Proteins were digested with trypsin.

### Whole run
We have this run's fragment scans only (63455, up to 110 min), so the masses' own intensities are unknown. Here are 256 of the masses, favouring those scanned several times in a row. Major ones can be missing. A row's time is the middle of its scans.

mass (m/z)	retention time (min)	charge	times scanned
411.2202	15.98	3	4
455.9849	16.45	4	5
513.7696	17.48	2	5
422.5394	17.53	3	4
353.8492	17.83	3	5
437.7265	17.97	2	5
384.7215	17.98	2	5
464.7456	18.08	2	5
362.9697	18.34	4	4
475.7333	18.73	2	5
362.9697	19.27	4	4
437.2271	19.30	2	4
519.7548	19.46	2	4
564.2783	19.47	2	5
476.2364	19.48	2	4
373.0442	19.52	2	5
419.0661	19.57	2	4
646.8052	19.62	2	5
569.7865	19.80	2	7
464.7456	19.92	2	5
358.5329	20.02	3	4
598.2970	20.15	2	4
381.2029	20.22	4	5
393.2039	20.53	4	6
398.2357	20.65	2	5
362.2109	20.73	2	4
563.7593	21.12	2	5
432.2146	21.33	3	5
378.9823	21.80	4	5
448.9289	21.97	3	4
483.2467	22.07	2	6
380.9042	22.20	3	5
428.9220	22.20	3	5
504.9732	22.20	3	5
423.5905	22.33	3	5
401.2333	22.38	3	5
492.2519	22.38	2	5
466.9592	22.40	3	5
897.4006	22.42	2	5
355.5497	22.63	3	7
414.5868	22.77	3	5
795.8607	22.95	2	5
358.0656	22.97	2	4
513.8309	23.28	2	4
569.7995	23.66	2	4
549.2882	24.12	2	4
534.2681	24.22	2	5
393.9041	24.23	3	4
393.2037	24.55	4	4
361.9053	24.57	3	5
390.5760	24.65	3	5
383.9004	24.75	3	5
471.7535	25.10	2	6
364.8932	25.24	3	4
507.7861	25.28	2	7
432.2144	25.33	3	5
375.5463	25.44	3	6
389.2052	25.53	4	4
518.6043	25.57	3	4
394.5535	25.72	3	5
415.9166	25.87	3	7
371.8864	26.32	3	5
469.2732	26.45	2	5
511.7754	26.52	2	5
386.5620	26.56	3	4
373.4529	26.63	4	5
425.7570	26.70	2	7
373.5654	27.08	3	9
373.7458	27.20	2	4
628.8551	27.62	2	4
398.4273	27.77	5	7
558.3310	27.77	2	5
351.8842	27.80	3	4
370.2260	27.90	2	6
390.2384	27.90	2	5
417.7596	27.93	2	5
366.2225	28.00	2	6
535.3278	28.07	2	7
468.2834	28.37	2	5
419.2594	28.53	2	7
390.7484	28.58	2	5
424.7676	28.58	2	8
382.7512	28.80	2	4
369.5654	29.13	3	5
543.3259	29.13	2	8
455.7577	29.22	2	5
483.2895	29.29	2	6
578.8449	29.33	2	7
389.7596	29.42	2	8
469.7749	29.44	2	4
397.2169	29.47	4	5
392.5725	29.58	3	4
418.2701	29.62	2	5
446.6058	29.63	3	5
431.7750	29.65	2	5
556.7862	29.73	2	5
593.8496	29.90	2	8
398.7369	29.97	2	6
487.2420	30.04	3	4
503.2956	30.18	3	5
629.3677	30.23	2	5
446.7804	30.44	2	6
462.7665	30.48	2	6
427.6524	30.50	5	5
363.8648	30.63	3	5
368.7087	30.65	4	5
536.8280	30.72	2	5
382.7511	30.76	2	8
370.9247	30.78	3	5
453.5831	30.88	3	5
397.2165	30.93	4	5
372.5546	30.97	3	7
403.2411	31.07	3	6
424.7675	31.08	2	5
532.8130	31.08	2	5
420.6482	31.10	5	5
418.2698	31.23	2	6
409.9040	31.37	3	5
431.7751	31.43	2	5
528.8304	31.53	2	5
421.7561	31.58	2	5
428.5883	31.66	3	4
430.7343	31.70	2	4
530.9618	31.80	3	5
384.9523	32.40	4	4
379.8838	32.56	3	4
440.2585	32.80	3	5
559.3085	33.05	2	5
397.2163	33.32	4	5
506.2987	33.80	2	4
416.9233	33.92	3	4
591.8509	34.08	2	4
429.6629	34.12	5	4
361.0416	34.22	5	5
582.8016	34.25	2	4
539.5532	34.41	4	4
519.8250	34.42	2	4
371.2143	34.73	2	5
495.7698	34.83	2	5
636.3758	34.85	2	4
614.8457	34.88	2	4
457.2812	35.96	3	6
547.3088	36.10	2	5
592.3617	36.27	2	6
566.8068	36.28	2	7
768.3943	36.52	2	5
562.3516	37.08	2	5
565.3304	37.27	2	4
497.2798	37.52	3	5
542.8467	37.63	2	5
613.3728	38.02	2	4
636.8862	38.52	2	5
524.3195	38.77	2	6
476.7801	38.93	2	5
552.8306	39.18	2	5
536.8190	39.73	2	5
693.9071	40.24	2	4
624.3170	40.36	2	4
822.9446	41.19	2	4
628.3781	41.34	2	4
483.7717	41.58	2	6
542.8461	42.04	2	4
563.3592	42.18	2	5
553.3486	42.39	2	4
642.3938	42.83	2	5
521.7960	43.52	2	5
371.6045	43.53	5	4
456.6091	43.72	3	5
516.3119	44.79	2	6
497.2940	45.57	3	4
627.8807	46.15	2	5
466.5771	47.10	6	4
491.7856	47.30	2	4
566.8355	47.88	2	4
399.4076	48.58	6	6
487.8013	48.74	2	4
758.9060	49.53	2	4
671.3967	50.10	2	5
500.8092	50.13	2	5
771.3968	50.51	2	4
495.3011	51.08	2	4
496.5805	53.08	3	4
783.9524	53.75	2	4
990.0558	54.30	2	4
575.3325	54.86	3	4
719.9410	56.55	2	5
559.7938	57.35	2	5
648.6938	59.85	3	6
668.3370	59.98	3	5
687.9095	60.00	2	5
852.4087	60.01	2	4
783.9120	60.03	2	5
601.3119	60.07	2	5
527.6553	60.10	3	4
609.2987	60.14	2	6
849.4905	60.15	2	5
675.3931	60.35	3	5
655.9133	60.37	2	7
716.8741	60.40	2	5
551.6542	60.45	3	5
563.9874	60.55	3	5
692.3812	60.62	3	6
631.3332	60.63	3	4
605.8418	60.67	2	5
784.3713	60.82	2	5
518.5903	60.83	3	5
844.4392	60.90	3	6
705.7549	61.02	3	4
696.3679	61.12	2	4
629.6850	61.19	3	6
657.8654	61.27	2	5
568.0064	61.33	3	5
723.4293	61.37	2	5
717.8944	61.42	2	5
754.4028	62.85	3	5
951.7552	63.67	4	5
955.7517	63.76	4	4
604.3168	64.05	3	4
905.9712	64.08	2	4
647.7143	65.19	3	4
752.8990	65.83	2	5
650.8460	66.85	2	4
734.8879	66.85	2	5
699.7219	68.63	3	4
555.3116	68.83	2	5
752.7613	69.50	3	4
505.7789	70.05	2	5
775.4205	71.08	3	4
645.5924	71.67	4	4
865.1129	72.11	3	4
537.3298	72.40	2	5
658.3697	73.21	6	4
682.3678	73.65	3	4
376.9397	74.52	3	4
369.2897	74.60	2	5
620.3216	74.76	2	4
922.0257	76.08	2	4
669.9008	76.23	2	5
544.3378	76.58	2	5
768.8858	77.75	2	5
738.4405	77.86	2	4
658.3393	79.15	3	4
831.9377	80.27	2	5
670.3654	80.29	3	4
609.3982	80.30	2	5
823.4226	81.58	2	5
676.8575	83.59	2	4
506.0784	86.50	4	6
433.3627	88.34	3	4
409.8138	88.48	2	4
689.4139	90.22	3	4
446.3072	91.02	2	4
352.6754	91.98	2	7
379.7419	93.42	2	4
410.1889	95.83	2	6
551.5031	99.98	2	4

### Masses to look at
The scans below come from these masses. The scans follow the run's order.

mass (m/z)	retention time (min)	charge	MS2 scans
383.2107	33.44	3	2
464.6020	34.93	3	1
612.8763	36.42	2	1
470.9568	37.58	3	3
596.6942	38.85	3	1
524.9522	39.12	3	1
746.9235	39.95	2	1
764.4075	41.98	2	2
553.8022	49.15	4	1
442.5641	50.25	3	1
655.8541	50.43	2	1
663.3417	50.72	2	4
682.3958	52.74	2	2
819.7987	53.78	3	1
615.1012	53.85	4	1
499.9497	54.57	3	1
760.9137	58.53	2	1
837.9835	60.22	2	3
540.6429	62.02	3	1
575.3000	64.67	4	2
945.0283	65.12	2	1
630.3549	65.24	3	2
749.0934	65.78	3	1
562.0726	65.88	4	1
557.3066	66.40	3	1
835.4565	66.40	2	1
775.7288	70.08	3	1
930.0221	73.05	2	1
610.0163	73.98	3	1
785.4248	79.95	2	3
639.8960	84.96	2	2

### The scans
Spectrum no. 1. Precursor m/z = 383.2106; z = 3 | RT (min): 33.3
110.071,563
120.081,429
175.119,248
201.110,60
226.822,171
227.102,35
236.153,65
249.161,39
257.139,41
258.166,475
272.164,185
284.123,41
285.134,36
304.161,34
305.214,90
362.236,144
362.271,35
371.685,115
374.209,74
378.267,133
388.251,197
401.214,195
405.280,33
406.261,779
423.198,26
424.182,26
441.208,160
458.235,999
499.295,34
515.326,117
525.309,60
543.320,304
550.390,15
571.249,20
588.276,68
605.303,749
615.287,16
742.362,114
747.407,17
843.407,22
Matched peaks: 175.119 y1, 304.161 y2, 401.214 y3, 201.110 y3(2+), 458.235 y4, 605.303 y5, 742.362 y6, 371.685 y6(2+), 406.261 b1, 543.320 b2, 272.164 b2(2+), 747.407 b4, 374.209 b4(2+), 441.208 y4-NH3, 588.276 y5-NH3, 525.309 b2-H2O, 378.267 a1, 515.326 a2, 227.102 int(PE), 257.139 int(HF-CO), 284.123 int(GPE), 285.134 int(HF), 110.071 H immonium, 120.081 F immonium, 305.214 cleaved tag
Likeliest peptide: [TMTpro]-THFGPER (99%)

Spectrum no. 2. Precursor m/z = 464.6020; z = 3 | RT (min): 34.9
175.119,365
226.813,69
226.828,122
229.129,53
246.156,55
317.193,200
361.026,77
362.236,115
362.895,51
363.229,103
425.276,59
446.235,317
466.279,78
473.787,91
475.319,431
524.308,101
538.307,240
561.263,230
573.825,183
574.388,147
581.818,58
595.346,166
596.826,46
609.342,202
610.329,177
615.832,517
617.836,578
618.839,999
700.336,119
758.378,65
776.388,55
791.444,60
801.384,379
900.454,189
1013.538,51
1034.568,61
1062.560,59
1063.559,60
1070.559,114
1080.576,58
Matched peaks: 175.119 y1, 246.156 y2, 317.193 y3, 446.235 y4, 561.263 y5, 362.236 b1, 475.319 b2, 574.388 b3, 473.787 b6(2+), 538.307 b7(2+), 573.825 b8(2+), 609.342 b9(2+), 229.129 y2-NH3, 700.336 y6-NH3, 801.384 y7-NH3, 900.454 y8-NH3, 1013.538 y9-NH3
Likeliest peptide: [TMTpro]-GLVTRDEAAR (99%)

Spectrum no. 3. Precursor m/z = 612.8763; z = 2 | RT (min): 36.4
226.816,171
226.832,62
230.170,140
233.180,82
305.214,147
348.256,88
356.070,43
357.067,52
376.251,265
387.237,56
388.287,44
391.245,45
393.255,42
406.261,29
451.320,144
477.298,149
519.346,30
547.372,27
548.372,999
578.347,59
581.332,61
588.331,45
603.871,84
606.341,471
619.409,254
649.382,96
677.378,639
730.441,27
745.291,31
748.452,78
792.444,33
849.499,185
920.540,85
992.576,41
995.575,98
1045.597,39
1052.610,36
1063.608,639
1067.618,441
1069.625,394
Matched peaks: nothing assigned
Likeliest peptide: unidentified

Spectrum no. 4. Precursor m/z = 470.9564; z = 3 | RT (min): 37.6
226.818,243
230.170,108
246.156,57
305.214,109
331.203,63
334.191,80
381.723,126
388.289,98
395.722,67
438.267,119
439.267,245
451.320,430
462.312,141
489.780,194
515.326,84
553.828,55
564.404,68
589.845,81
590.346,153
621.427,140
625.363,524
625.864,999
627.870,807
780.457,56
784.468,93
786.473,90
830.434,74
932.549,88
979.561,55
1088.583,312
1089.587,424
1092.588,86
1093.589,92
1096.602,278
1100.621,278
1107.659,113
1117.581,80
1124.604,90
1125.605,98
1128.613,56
Matched peaks: 451.320 y1, 564.404 y2, 621.427 y3, 331.203 b3(2+), 395.722 b4(2+), 515.326 b2-NH3, 830.434 b5-NH3, 305.214 cleaved tag
Likeliest peptide: [TMTpro]-RAEEGLK[TMTpro] (90%)

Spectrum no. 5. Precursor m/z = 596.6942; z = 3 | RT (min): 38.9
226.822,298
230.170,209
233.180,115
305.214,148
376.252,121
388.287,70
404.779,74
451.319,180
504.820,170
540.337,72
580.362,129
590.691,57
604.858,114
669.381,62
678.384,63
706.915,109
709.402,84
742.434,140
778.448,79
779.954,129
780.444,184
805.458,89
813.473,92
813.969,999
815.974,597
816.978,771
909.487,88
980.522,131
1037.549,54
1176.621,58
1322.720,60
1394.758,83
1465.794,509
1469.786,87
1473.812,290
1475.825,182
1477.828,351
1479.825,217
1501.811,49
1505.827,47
Matched peaks: 451.319 y1, 580.362 y2, 709.402 y3, 780.444 y4, 909.487 y5, 980.522 y6, 706.915 y7(2+), 376.252 b1, 404.779 b2(2+), 504.820 b4(2+), 540.337 b5(2+), 604.858 b6(2+), 669.381 b7(2+), 590.691 precursor-H2O(3+), 305.214 cleaved tag
Likeliest peptide: [TMTpro]-AK[TMTpro]AEAEEK[TMTpro] (99%)

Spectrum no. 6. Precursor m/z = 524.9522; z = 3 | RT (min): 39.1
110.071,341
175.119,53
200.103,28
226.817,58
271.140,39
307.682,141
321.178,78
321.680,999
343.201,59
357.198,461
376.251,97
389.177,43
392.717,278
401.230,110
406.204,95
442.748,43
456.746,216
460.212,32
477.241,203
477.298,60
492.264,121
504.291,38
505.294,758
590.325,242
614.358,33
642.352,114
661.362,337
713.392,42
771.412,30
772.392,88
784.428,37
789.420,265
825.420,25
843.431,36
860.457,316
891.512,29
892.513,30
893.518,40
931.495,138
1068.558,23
Matched peaks: 175.119 y1, 406.204 y4, 477.241 y5, 590.325 y6, 661.362 y7, 789.420 y8, 860.457 y9, 931.495 y10, 1068.558 y11, 376.251 b1, 505.294 b2, 642.352 b3, 321.680 b3(2+), 713.392 b4, 357.198 b4(2+), 784.428 b5, 392.717 b5(2+), 456.746 b6(2+), 492.264 b7(2+), 389.177 y4-NH3, 460.212 y5-NH3, 771.412 y8-H2O, 772.392 y8-NH3, 843.431 y9-NH3, 477.298 a2, 614.358 a3, 200.103 int(AQ), 271.140 int(AAQ), 110.071 H immonium
Likeliest peptide: [TMTpro]-AEHAAQALASGSR (99%)

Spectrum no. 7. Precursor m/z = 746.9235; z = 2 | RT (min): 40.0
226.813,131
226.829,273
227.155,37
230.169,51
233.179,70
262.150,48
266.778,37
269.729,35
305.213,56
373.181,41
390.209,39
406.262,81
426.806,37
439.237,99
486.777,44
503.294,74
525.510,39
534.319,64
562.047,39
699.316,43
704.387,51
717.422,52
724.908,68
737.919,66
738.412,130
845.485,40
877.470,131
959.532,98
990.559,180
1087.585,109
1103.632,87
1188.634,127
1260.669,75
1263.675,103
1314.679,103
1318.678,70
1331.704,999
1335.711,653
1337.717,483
Matched peaks: 262.150 y2, 390.209 y3, 503.294 y4, 717.422 y6, 845.485 y7, 959.532 y8, 1087.585 y9, 406.262 b1, 534.319 b2, 877.470 b5, 990.559 b6, 1103.632 b7, 373.181 y3-NH3, 737.919 precursor-H2O(2+), 738.412 precursor-NH3(2+), 305.213 cleaved tag
Likeliest peptide: [TMTpro]-TQNQTLIQSR (99%)

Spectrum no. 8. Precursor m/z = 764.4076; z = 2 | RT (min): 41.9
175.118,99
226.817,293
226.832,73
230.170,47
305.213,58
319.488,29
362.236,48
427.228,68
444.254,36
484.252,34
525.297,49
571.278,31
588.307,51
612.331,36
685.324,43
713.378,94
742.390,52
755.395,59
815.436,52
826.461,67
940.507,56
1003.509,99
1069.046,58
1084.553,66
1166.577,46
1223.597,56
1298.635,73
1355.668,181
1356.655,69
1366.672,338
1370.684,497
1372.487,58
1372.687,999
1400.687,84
Matched peaks: 175.118 y1, 444.254 y4, 588.307 y6, 815.436 y8, 1003.509 y10, 1166.577 y11, 362.236 b1, 525.297 b2, 612.331 b3, 713.378 b4, 826.461 b5, 940.507 b6, 1084.553 b8, 427.228 y4-NH3, 484.252 y5-NH3, 571.278 y6-NH3, 685.324 y7-NH3, 755.395 precursor-H2O(2+), 305.213 cleaved tag
Likeliest peptide: [TMTpro]-GYSTLNSGPATR (99%)

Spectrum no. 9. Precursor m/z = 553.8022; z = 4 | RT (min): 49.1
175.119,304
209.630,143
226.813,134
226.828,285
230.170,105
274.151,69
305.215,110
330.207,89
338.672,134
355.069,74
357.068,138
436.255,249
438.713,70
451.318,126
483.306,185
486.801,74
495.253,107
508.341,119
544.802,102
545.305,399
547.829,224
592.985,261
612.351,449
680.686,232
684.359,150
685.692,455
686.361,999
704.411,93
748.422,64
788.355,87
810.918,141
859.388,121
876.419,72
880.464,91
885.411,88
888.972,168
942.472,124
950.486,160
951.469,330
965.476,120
Matched peaks: 175.119 y1, 209.630 y3(2+), 274.151 y4(2+), 338.672 y5(2+), 876.419 y7, 438.713 y7(2+), 495.253 y8(2+), 888.972 y12(2+), 592.985 y12(3+), 436.255 b1, 483.306 b3(2+), 547.829 b4(2+), 612.351 b5(2+), 704.411 b7(2+), 788.355 y6-NH3, 859.388 y7-NH3, 880.464 y12-NH3(2+), 305.215 cleaved tag
Likeliest peptide: [TMTpro]-MPK[TMTpro]EELAEEESRR (99%)

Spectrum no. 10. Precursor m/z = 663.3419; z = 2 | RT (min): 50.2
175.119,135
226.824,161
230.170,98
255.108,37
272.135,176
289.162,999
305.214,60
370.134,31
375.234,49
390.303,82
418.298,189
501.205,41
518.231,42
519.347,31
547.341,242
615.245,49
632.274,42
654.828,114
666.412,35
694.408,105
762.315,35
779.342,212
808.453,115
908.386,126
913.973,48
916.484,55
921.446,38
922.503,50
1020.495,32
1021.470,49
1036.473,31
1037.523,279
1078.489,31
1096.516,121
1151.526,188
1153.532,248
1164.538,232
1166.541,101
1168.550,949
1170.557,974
Matched peaks: 175.119 y1, 289.162 y2, 518.231 y4, 632.274 y5, 779.342 y6, 908.386 y7, 418.298 b1, 547.341 b2, 694.408 b3, 808.453 b4, 922.503 b5, 1037.523 b6, 272.135 y2-NH3, 501.205 y4-NH3, 615.245 y5-NH3, 762.315 y6-NH3, 1020.495 b6-NH3, 390.303 a1, 519.347 a2, 666.412 a3, 654.828 precursor-NH3(2+), 305.214 cleaved tag
Likeliest peptide: [TMTpro]-LEFNNDNR (99%)

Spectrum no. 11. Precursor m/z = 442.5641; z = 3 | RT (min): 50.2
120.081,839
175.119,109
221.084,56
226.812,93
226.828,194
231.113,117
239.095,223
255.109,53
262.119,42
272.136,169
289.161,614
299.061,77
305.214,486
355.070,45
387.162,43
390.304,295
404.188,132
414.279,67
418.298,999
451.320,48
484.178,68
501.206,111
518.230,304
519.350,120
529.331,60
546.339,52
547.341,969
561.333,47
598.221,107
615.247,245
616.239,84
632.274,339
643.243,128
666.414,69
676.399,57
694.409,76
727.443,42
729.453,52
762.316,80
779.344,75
Same neutral mass as scan 10, in a different charge state and at about the same time. Shared peaks include that scan's b1, b2, b3, y1, y2, y4, y5 and y6.
Matched peaks: 175.119 y1, 289.161 y2, 404.188 y3, 518.230 y4, 632.274 y5, 779.344 y6, 418.298 b1, 547.341 b2, 694.409 b3, 272.136 y2-NH3, 387.162 y3-NH3, 501.206 y4-NH3, 615.247 y5-NH3, 762.316 y6-NH3, 529.331 b2-H2O, 676.399 b3-H2O, 390.304 a1, 519.350 a2, 666.414 a3, 262.119 int(FN), 120.081 F immonium, 305.214 cleaved tag
Likeliest peptide: [TMTpro]-LEFNNDNR (99%)

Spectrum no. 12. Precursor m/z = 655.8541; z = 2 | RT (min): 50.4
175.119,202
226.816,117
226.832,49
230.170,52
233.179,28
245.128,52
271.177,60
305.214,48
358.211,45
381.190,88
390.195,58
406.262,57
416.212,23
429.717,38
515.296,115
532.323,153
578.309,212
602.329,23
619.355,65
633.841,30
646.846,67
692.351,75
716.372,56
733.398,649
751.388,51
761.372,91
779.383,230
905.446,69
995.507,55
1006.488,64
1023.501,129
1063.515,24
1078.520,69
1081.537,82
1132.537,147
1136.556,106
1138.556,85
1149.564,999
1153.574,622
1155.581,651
Matched peaks: 175.119 y1, 532.323 y4, 619.355 y5, 733.398 y6, 905.446 y8, 406.262 b1, 578.309 b3, 692.351 b4, 779.383 b5, 1023.501 b7, 271.177 y2-NH3, 515.296 y4-NH3, 602.329 y5-NH3, 716.372 y6-NH3, 761.372 b5-H2O, 751.388 a5, 995.507 a7, 646.846 precursor-H2O(2+), 245.128 int(PF), 358.211 int(PFI), 305.214 cleaved tag
Likeliest peptide: [TMTpro]-TGDNSPFIR (99%)

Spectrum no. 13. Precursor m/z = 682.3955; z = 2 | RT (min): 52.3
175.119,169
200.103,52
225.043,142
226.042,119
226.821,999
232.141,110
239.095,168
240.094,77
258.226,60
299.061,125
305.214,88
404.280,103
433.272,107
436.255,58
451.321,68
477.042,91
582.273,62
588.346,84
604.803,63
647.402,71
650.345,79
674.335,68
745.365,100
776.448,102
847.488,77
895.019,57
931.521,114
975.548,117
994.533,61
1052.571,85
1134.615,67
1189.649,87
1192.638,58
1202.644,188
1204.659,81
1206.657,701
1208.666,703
Matched peaks: 175.119 y1, 588.346 y5, 931.521 y8, 433.272 b1, 647.402 b3, 776.448 b4, 847.488 b5, 975.548 b6, 305.214 cleaved tag
Likeliest peptide: [TMTpro]-QTLQ[Deamidated]AQLTR (99%)

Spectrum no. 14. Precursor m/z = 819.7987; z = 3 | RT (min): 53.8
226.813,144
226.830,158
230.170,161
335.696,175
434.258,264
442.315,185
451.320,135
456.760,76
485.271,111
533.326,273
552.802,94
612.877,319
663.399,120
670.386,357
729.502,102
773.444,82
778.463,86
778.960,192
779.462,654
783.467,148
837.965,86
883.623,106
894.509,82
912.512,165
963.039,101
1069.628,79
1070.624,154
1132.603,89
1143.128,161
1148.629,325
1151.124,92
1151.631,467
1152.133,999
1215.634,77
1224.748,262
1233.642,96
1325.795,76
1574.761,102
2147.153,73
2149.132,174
Matched peaks: 451.320 y1, 883.623 y2, 442.315 y2(2+), 1224.748 y5, 612.877 y5(2+), 1325.795 y6, 663.399 y6(2+), 773.444 y8(2+), 837.965 y9(2+), 894.509 y10(2+), 963.039 y11(2+), 434.258 b1, 533.326 b2, 670.386 b3, 335.696 b3(2+), 783.467 b4, 912.512 b5, 456.760 b5(2+), 485.271 b6(2+), 1132.603 b7, 1233.642 b8, 1574.761 b11, 1215.634 b8-H2O
Likeliest peptide: [TMTpro]-EVHIEGYTPEDK[TMTpro]K[TMTpro] (99%)

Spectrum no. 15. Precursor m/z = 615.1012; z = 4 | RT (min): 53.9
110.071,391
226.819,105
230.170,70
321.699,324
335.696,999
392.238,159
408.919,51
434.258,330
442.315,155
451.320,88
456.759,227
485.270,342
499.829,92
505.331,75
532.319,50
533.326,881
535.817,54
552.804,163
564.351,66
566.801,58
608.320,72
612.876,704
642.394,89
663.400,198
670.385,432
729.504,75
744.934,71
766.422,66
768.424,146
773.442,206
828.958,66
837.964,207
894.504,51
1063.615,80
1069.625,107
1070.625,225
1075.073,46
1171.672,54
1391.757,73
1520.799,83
The same neutral mass as scan 14, at another charge and at about the same time. The peaks in common include scan 14's b6(2+), y1, y2(2+), y5(2+), y6(2+), y8(2+), y9(2+) and y10(2+).
Matched peaks: 451.320 y1, 442.315 y2(2+), 499.829 y3(2+), 564.351 y4(2+), 612.876 y5(2+), 408.919 y5(3+), 663.400 y6(2+), 744.934 y7(2+), 773.442 y8(2+), 837.964 y9(2+), 894.504 y10(2+), 434.258 b1, 533.326 b2, 670.385 b3, 335.696 b3(2+), 392.238 b4(2+), 456.759 b5(2+), 485.270 b6(2+), 566.801 b7(2+), 828.958 y9-H2O(2+), 608.320 b8-H2O(2+), 505.331 a2, 642.394 a3, 110.071 H immonium
Likeliest peptide: [TMTpro]-EVHIEGYTPEDK[TMTpro]K[TMTpro] (99%)

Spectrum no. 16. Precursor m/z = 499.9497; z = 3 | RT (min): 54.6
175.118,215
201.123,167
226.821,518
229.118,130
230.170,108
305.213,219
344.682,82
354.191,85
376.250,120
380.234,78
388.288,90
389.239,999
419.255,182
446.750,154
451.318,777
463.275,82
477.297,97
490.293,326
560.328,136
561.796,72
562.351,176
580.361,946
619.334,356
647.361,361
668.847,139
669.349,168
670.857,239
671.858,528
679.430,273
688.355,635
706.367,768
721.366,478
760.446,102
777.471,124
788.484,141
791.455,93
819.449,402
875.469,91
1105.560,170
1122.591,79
Matched peaks: 175.118 y1, 777.471 y6, 389.239 y6(2+), 446.750 y7(2+), 1122.591 y9, 561.796 y9(2+), 376.250 b1, 477.297 b2, 721.366 b4, 560.328 y4-NH3, 647.361 y5-NH3, 760.446 y6-NH3, 380.234 y6-H2O(2+), 875.469 y7-NH3, 1105.560 y9-NH3, 305.213 cleaved tag
Likeliest peptide: [TMTpro]-ATEDLSFRVR (99%)

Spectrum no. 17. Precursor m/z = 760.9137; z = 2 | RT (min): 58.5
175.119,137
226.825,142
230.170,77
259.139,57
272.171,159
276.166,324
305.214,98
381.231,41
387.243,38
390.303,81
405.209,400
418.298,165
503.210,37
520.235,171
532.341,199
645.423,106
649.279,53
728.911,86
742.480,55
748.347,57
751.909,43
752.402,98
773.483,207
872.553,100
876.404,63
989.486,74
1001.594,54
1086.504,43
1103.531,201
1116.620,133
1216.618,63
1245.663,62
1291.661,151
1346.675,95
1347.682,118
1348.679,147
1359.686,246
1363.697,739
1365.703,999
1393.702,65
Matched peaks: 175.119 y1, 276.166 y2, 405.209 y3, 520.235 y4, 649.279 y5, 748.347 y6, 876.404 y7, 989.486 y8, 1103.531 y9, 418.298 b1, 532.341 b2, 645.423 b3, 773.483 b4, 872.553 b5, 1001.594 b6, 1116.620 b7, 1245.663 b8, 259.139 y2-NH3, 503.210 y4-NH3, 1086.504 y9-NH3, 390.303 a1, 751.909 precursor-H2O(2+), 752.402 precursor-NH3(2+), 305.214 cleaved tag
Likeliest peptide: [TMTpro]-LNLQVEDETR (99%)

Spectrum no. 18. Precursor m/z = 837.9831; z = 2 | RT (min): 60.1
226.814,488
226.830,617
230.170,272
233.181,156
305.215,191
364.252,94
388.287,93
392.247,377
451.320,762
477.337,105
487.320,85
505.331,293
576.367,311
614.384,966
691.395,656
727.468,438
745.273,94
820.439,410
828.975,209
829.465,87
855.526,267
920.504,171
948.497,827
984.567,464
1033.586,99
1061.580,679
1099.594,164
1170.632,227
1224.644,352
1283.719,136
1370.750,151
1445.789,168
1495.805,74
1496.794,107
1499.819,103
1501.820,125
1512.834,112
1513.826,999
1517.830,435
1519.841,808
Matched peaks: 451.320 y1, 614.384 y2, 727.468 y3, 855.526 y4, 984.567 y5, 1099.594 y6, 1170.632 y7, 1283.719 y8, 392.247 b1, 505.331 b2, 576.367 b3, 691.395 b4, 820.439 b5, 948.497 b6, 1061.580 b7, 1224.644 b8, 487.320 b2-H2O, 364.252 a1, 477.337 a2, 920.504 a6, 1033.586 a7, 828.975 precursor-H2O(2+), 829.465 precursor-NH3(2+), 305.215 cleaved tag
Likeliest peptide: [TMTpro]-SLADEQIYK[TMTpro] (99%)

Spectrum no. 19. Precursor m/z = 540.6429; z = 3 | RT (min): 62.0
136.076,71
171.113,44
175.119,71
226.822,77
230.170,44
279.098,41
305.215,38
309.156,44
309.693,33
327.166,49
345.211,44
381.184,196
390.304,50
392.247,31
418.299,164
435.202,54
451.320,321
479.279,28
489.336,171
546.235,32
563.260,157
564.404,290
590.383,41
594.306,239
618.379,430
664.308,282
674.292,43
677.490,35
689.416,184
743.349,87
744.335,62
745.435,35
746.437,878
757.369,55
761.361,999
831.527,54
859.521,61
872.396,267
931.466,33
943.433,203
Matched peaks: 451.320 y1, 564.404 y2, 677.490 y3, 392.247 b1, 479.279 b2, 594.306 b3, 757.369 b4, 872.396 b5, 943.433 b6, 136.076 Y immonium, 305.215 cleaved tag
Likeliest peptide: [TMTpro]-SSDYDAIIK[TMTpro] (99%)

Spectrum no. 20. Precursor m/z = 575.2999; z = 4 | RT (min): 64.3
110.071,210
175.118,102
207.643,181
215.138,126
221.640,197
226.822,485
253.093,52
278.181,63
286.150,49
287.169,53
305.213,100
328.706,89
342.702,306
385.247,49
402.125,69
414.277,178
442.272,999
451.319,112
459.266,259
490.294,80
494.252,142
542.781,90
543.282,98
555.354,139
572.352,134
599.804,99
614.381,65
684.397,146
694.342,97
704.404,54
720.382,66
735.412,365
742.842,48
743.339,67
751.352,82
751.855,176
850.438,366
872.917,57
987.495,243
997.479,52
Matched peaks: 175.118 y1, 459.266 y4, 572.352 y5, 735.412 y6, 850.438 y7, 987.495 y8, 494.252 y8(2+), 751.352 y13(2+), 442.272 b1, 221.640 b1(2+), 555.354 b2, 278.181 b2(2+), 684.397 b3, 342.702 b3(2+), 542.781 b7(2+), 599.804 b8(2+), 286.150 y2-NH3, 742.842 y13-NH3(2+), 414.277 a1, 253.093 int(HD), 402.125 int(N[Deamidated]GDN), 110.071 H immonium, 305.213 cleaved tag, 543.282 b7(2+)+i, 743.339 y13-NH3(2+)+i
Likeliest peptide: [TMTpro]-HIEIN[Deamidated]GDNLHDYLGVQR (85%)

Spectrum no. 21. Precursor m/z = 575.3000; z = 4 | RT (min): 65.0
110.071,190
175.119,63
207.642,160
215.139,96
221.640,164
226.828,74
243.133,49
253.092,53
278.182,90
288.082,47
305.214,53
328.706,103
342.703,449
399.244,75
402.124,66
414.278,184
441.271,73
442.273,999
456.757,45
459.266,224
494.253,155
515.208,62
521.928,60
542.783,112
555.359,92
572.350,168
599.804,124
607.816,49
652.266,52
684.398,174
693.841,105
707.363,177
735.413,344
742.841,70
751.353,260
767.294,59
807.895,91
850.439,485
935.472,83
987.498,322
The same precursor as scan 20. Shared peaks include that scan's y1, y4, y5, y6, y7, y8, y8(2+) and y13(2+).
Matched peaks: 175.119 y1, 459.266 y4, 572.350 y5, 735.413 y6, 850.439 y7, 987.498 y8, 494.253 y8(2+), 607.816 y10(2+), 693.841 y12(2+), 751.353 y13(2+), 807.895 y14(2+), 442.273 b1, 221.640 b1(2+), 555.359 b2, 278.182 b2(2+), 684.398 b3, 342.703 b3(2+), 399.244 b4(2+), 456.757 b5(2+), 542.783 b7(2+), 599.804 b8(2+), 521.928 b11(3+), 742.841 y13-NH3(2+), 414.278 a1, 215.139 int(IE-CO), 243.133 int(IE), 253.092 int(HD), 288.082 int(N[Deamidated]GD), 402.124 int(N[Deamidated]GDN), 110.071 H immonium, 305.214 cleaved tag
Likeliest peptide: [TMTpro]-HIEIN[Deamidated]GDNLHDYLGVQR (99%)

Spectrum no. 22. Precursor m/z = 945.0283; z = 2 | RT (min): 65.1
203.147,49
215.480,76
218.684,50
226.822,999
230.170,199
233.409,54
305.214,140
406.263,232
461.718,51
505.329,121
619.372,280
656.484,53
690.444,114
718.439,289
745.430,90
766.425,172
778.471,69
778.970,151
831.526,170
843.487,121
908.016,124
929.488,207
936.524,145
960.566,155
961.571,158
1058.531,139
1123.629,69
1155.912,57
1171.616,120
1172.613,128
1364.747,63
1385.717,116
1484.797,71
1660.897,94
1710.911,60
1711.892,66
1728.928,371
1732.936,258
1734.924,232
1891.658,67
Matched peaks: 766.425 y4, 929.488 y5, 1058.531 y6, 1171.616 y7, 406.263 b1, 505.329 b2, 619.372 b3, 718.439 b4, 831.526 b5, 960.566 b6, 1123.629 b7, 778.471 b8(2+), 690.444 a4, 305.214 cleaved tag, 961.571 b6+i, 1172.613 y7+i
Likeliest peptide: [TMTpro]-TVNVIEYK[TMTpro]EEG (99%)

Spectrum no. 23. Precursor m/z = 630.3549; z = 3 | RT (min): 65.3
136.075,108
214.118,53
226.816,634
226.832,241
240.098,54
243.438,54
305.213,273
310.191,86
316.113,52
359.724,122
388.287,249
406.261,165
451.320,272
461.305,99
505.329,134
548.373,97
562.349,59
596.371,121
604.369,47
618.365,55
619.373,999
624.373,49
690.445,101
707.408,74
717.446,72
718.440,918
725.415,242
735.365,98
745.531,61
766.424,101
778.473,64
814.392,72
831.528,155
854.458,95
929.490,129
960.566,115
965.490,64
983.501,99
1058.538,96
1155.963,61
The same neutral mass as scan 22, at another charge and at about the same time. Shared peaks include scan 22's b3, b4, b5, b6, b8(2+), y4, y5 and y6.
Matched peaks: 766.424 y4, 929.490 y5, 1058.538 y6, 406.261 b1, 505.329 b2, 619.373 b3, 718.440 b4, 831.528 b5, 960.566 b6, 778.473 b8(2+), 316.113 y3-H2O, 690.445 a4, 214.118 int(VN), 562.349 int(K[TMTpro]E), 596.371 int(YK[TMTpro]), 707.408 int(EYK[TMTpro]-H2O), 725.415 int(EYK[TMTpro]), 854.458 int(EYK[TMTpro]E), 136.075 Y immonium, 305.213 cleaved tag
Likeliest peptide: [TMTpro]-TVNVIEYK[TMTpro]EEG (99%)

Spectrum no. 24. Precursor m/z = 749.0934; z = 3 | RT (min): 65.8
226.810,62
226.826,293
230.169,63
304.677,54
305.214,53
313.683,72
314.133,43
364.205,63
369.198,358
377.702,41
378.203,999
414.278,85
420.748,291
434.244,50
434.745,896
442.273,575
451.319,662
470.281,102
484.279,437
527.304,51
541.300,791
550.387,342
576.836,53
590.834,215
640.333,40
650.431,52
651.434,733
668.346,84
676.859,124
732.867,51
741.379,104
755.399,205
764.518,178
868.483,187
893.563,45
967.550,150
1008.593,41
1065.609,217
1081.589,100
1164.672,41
Matched peaks: 451.319 y1, 550.387 y2, 651.434 y3, 764.518 y4, 893.563 y5, 1008.593 y6, 1065.609 y7, 1164.672 y8, 442.273 b1, 313.683 b3(2+), 755.399 b4, 378.203 b4(2+), 868.483 b5, 434.745 b5(2+), 967.550 b6, 484.279 b6(2+), 1081.589 b7, 541.300 b7(2+), 590.834 b8(2+), 676.859 b10(2+), 741.379 b11(2+), 304.677 b3-H2O(2+), 369.198 b4-H2O(2+), 668.346 b10-NH3(2+), 732.867 b11-NH3(2+), 414.278 a1, 314.133 int(PSE), 640.333 int(PSEIVN), 305.214 cleaved tag
Likeliest peptide: [TMTpro]-HPSEIVNVGDEITVK[TMTpro] (99%)

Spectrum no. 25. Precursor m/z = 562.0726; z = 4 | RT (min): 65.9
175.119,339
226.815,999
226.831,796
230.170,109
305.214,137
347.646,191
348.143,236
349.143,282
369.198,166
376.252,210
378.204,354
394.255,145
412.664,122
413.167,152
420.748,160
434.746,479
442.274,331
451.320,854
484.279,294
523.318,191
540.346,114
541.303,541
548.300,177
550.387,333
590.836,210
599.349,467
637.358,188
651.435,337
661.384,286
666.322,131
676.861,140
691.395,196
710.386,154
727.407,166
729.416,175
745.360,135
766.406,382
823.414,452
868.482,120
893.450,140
The same neutral mass as scan 24, at another charge and at about the same time. The peaks in common include that scan's b5(2+), b6(2+), b7(2+), b8(2+), b10(2+), y1, y2 and y3.
Matched peaks: 451.320 y1, 550.387 y2, 651.435 y3, 442.274 b1, 378.204 b4(2+), 868.482 b5, 434.746 b5(2+), 484.279 b6(2+), 541.303 b7(2+), 590.836 b8(2+), 676.861 b10(2+), 369.198 b4-H2O(2+), 305.214 cleaved tag
Likeliest peptide: [TMTpro]-HPSEIVNVGDEITVK[TMTpro] (99%)

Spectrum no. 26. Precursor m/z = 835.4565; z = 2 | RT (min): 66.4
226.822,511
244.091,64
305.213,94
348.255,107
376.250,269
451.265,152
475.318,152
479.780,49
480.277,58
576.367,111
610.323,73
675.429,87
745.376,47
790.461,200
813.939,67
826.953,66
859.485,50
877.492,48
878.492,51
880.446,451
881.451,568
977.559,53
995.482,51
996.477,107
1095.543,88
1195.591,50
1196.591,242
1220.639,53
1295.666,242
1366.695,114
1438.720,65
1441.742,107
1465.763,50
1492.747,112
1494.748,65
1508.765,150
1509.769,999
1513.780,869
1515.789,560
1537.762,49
Matched peaks: 451.265 y3, 880.446 y7, 995.482 y8, 1195.591 y10, 376.250 b1, 475.318 b2, 576.367 b3, 675.429 b4, 790.461 b5, 877.492 b6, 859.485 b6-H2O, 348.255 a1, 305.213 cleaved tag, 878.492 b6+i
Likeliest peptide: [TMTpro]-AVTVDSVNEYIR (99%)

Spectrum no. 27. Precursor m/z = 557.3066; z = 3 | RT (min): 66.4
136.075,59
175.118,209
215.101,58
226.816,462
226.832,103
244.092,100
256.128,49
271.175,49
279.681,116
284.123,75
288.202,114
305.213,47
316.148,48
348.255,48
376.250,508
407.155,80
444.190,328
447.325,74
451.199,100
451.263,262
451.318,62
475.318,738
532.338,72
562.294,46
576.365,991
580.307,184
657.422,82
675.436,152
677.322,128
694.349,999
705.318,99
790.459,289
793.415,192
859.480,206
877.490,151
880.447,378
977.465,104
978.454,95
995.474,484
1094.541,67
The same neutral mass as scan 26, at another charge and at about the same time. Shared peaks include scan 26's b2, b3, b4, b5, b6, y3, y7 and y8.
Matched peaks: 175.118 y1, 288.202 y2, 451.263 y3, 580.307 y4, 694.349 y5, 793.415 y6, 880.447 y7, 995.474 y8, 1094.541 y9, 376.250 b1, 475.318 b2, 576.365 b3, 675.436 b4, 790.459 b5, 877.490 b6, 271.175 y2-NH3, 562.294 y4-H2O, 677.322 y5-NH3, 977.465 y8-H2O, 978.454 y8-NH3, 657.422 b4-H2O, 859.480 b6-H2O, 348.255 a1, 447.325 a2, 215.101 int(VD), 244.092 int(NE), 316.148 int(TVD), 407.155 int(NEY), 136.075 Y immonium, 305.213 cleaved tag
Likeliest peptide: [TMTpro]-AVTVDSVNEYIR (99%)

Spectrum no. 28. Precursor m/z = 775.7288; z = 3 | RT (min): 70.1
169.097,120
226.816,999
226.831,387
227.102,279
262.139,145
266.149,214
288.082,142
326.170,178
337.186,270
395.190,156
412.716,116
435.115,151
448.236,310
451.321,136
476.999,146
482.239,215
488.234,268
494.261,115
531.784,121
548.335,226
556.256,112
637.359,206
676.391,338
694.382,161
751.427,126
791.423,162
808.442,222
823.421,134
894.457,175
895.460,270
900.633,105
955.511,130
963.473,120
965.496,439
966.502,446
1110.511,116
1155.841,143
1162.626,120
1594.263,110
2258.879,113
Matched peaks: 451.321 y1, 751.427 y4, 808.442 y5, 955.511 y6, 548.335 b3, 676.391 b4, 791.423 b5, 963.473 b7, 1110.511 b8
Likeliest peptide: [TMTpro]-TAAQDGDM[Oxidation]IFFGADNK[TMTpro] (99%)

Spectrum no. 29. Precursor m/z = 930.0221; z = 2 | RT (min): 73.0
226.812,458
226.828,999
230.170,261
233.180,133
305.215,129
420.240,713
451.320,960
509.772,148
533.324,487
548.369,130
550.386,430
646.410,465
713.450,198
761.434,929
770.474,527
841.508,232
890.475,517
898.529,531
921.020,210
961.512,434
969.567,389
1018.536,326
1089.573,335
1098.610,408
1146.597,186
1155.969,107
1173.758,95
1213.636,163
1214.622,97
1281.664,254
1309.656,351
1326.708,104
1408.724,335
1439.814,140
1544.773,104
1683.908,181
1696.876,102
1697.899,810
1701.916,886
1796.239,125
Matched peaks: 451.320 y1, 550.386 y2, 713.450 y3, 770.474 y4, 841.508 y5, 898.529 y6, 969.567 y7, 1098.610 y8, 1213.636 y9, 1326.708 y10, 1439.814 y11, 420.240 b1, 533.324 b2, 646.410 b3, 761.434 b4, 890.475 b5, 961.512 b6, 1018.536 b7, 1089.573 b8, 1146.597 b9, 1309.656 b10, 1408.724 b11, 1281.664 a10, 921.020 precursor-H2O(2+), 305.215 cleaved tag
Likeliest peptide: [TMTpro]-DLLDEAGAGYVK[TMTpro] (99%)

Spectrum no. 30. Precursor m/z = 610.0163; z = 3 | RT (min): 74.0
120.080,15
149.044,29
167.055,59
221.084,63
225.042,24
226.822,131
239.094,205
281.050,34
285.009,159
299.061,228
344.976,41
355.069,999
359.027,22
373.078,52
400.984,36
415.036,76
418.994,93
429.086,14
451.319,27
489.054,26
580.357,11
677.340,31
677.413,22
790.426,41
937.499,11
Matched peaks: 451.319 y1, 580.357 y2, 677.413 y3, 677.340 b4, 790.426 b5, 937.499 b6, 120.080 F immonium
Likeliest peptide: [TMTpro]-GAN[Deamidated]EIFLTPEK[TMTpro] (85%)

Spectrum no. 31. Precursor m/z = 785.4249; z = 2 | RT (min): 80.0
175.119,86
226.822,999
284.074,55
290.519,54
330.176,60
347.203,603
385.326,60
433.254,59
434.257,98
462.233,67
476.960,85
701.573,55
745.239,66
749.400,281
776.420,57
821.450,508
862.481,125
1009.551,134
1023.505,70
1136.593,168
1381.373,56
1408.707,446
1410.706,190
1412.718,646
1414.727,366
Matched peaks: 175.119 y1, 347.203 y3, 462.233 y4, 821.450 y7, 1023.505 y9, 1136.593 y10, 434.257 b1, 749.400 b4, 862.481 b5, 1009.551 b6, 330.176 y3-NH3, 776.420 precursor-H2O(2+)
Likeliest peptide: [TMTpro]-EISDIFVDATR (99%)

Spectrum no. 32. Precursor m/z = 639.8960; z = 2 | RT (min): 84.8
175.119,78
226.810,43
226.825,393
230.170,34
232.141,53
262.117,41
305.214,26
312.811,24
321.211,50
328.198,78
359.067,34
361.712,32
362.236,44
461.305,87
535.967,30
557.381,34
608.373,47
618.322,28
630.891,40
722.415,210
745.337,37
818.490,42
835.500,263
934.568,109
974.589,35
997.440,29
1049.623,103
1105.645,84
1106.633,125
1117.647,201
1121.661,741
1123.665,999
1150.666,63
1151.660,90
Matched peaks: 175.119 y1, 232.141 y2, 557.381 y5, 818.490 y7, 362.236 b1, 461.305 b2, 608.373 b3, 722.415 b4, 835.500 b5, 934.568 b6, 328.198 y3-NH3, 630.891 precursor-H2O(2+), 305.214 cleaved tag
Likeliest peptide: [TMTpro]-GVFNLVLGR (99%)

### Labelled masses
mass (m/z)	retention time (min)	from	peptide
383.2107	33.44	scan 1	[TMTpro]-THFGPER
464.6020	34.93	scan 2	[TMTpro]-GLVTRDEAAR
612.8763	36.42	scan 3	unlabelled
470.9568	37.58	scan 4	[TMTpro]-RAEEGLK[TMTpro]
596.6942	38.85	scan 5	[TMTpro]-AK[TMTpro]AEAEEK[TMTpro]
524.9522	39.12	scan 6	[TMTpro]-AEHAAQALASGSR
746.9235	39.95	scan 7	[TMTpro]-TQNQTLIQSR
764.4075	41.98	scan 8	[TMTpro]-GYSTLNSGPATR
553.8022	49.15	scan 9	[TMTpro]-MPK[TMTpro]EELAEEESRR
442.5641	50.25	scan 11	[TMTpro]-LEFNNDNR
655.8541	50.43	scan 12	[TMTpro]-TGDNSPFIR
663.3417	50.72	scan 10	[TMTpro]-LEFNNDNR
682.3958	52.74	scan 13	[TMTpro]-QTLQ[Deamidated]AQLTR
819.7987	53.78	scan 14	[TMTpro]-EVHIEGYTPEDK[TMTpro]K[TMTpro]
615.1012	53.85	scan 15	[TMTpro]-EVHIEGYTPEDK[TMTpro]K[TMTpro]
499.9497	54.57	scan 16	[TMTpro]-ATEDLSFRVR
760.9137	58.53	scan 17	[TMTpro]-LNLQVEDETR
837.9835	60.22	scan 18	[TMTpro]-SLADEQIYK[TMTpro]
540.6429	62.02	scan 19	[TMTpro]-SSDYDAIIK[TMTpro]
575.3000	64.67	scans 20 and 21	[TMTpro]-HIEIN[Deamidated]GDNLHDYLGVQR
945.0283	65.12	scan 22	[TMTpro]-TVNVIEYK[TMTpro]EEG
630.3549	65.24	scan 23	[TMTpro]-TVNVIEYK[TMTpro]EEG
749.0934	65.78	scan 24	[TMTpro]-HPSEIVNVGDEITVK[TMTpro]
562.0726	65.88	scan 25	[TMTpro]-HPSEIVNVGDEITVK[TMTpro]
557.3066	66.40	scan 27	[TMTpro]-AVTVDSVNEYIR
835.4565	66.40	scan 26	[TMTpro]-AVTVDSVNEYIR
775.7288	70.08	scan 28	[TMTpro]-TAAQDGDM[Oxidation]IFFGADNK[TMTpro]
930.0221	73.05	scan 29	[TMTpro]-DLLDEAGAGYVK[TMTpro]
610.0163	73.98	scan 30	[TMTpro]-GAN[Deamidated]EIFLTPEK[TMTpro]
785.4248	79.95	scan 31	[TMTpro]-EISDIFVDATR
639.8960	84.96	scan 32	[TMTpro]-GVFNLVLGR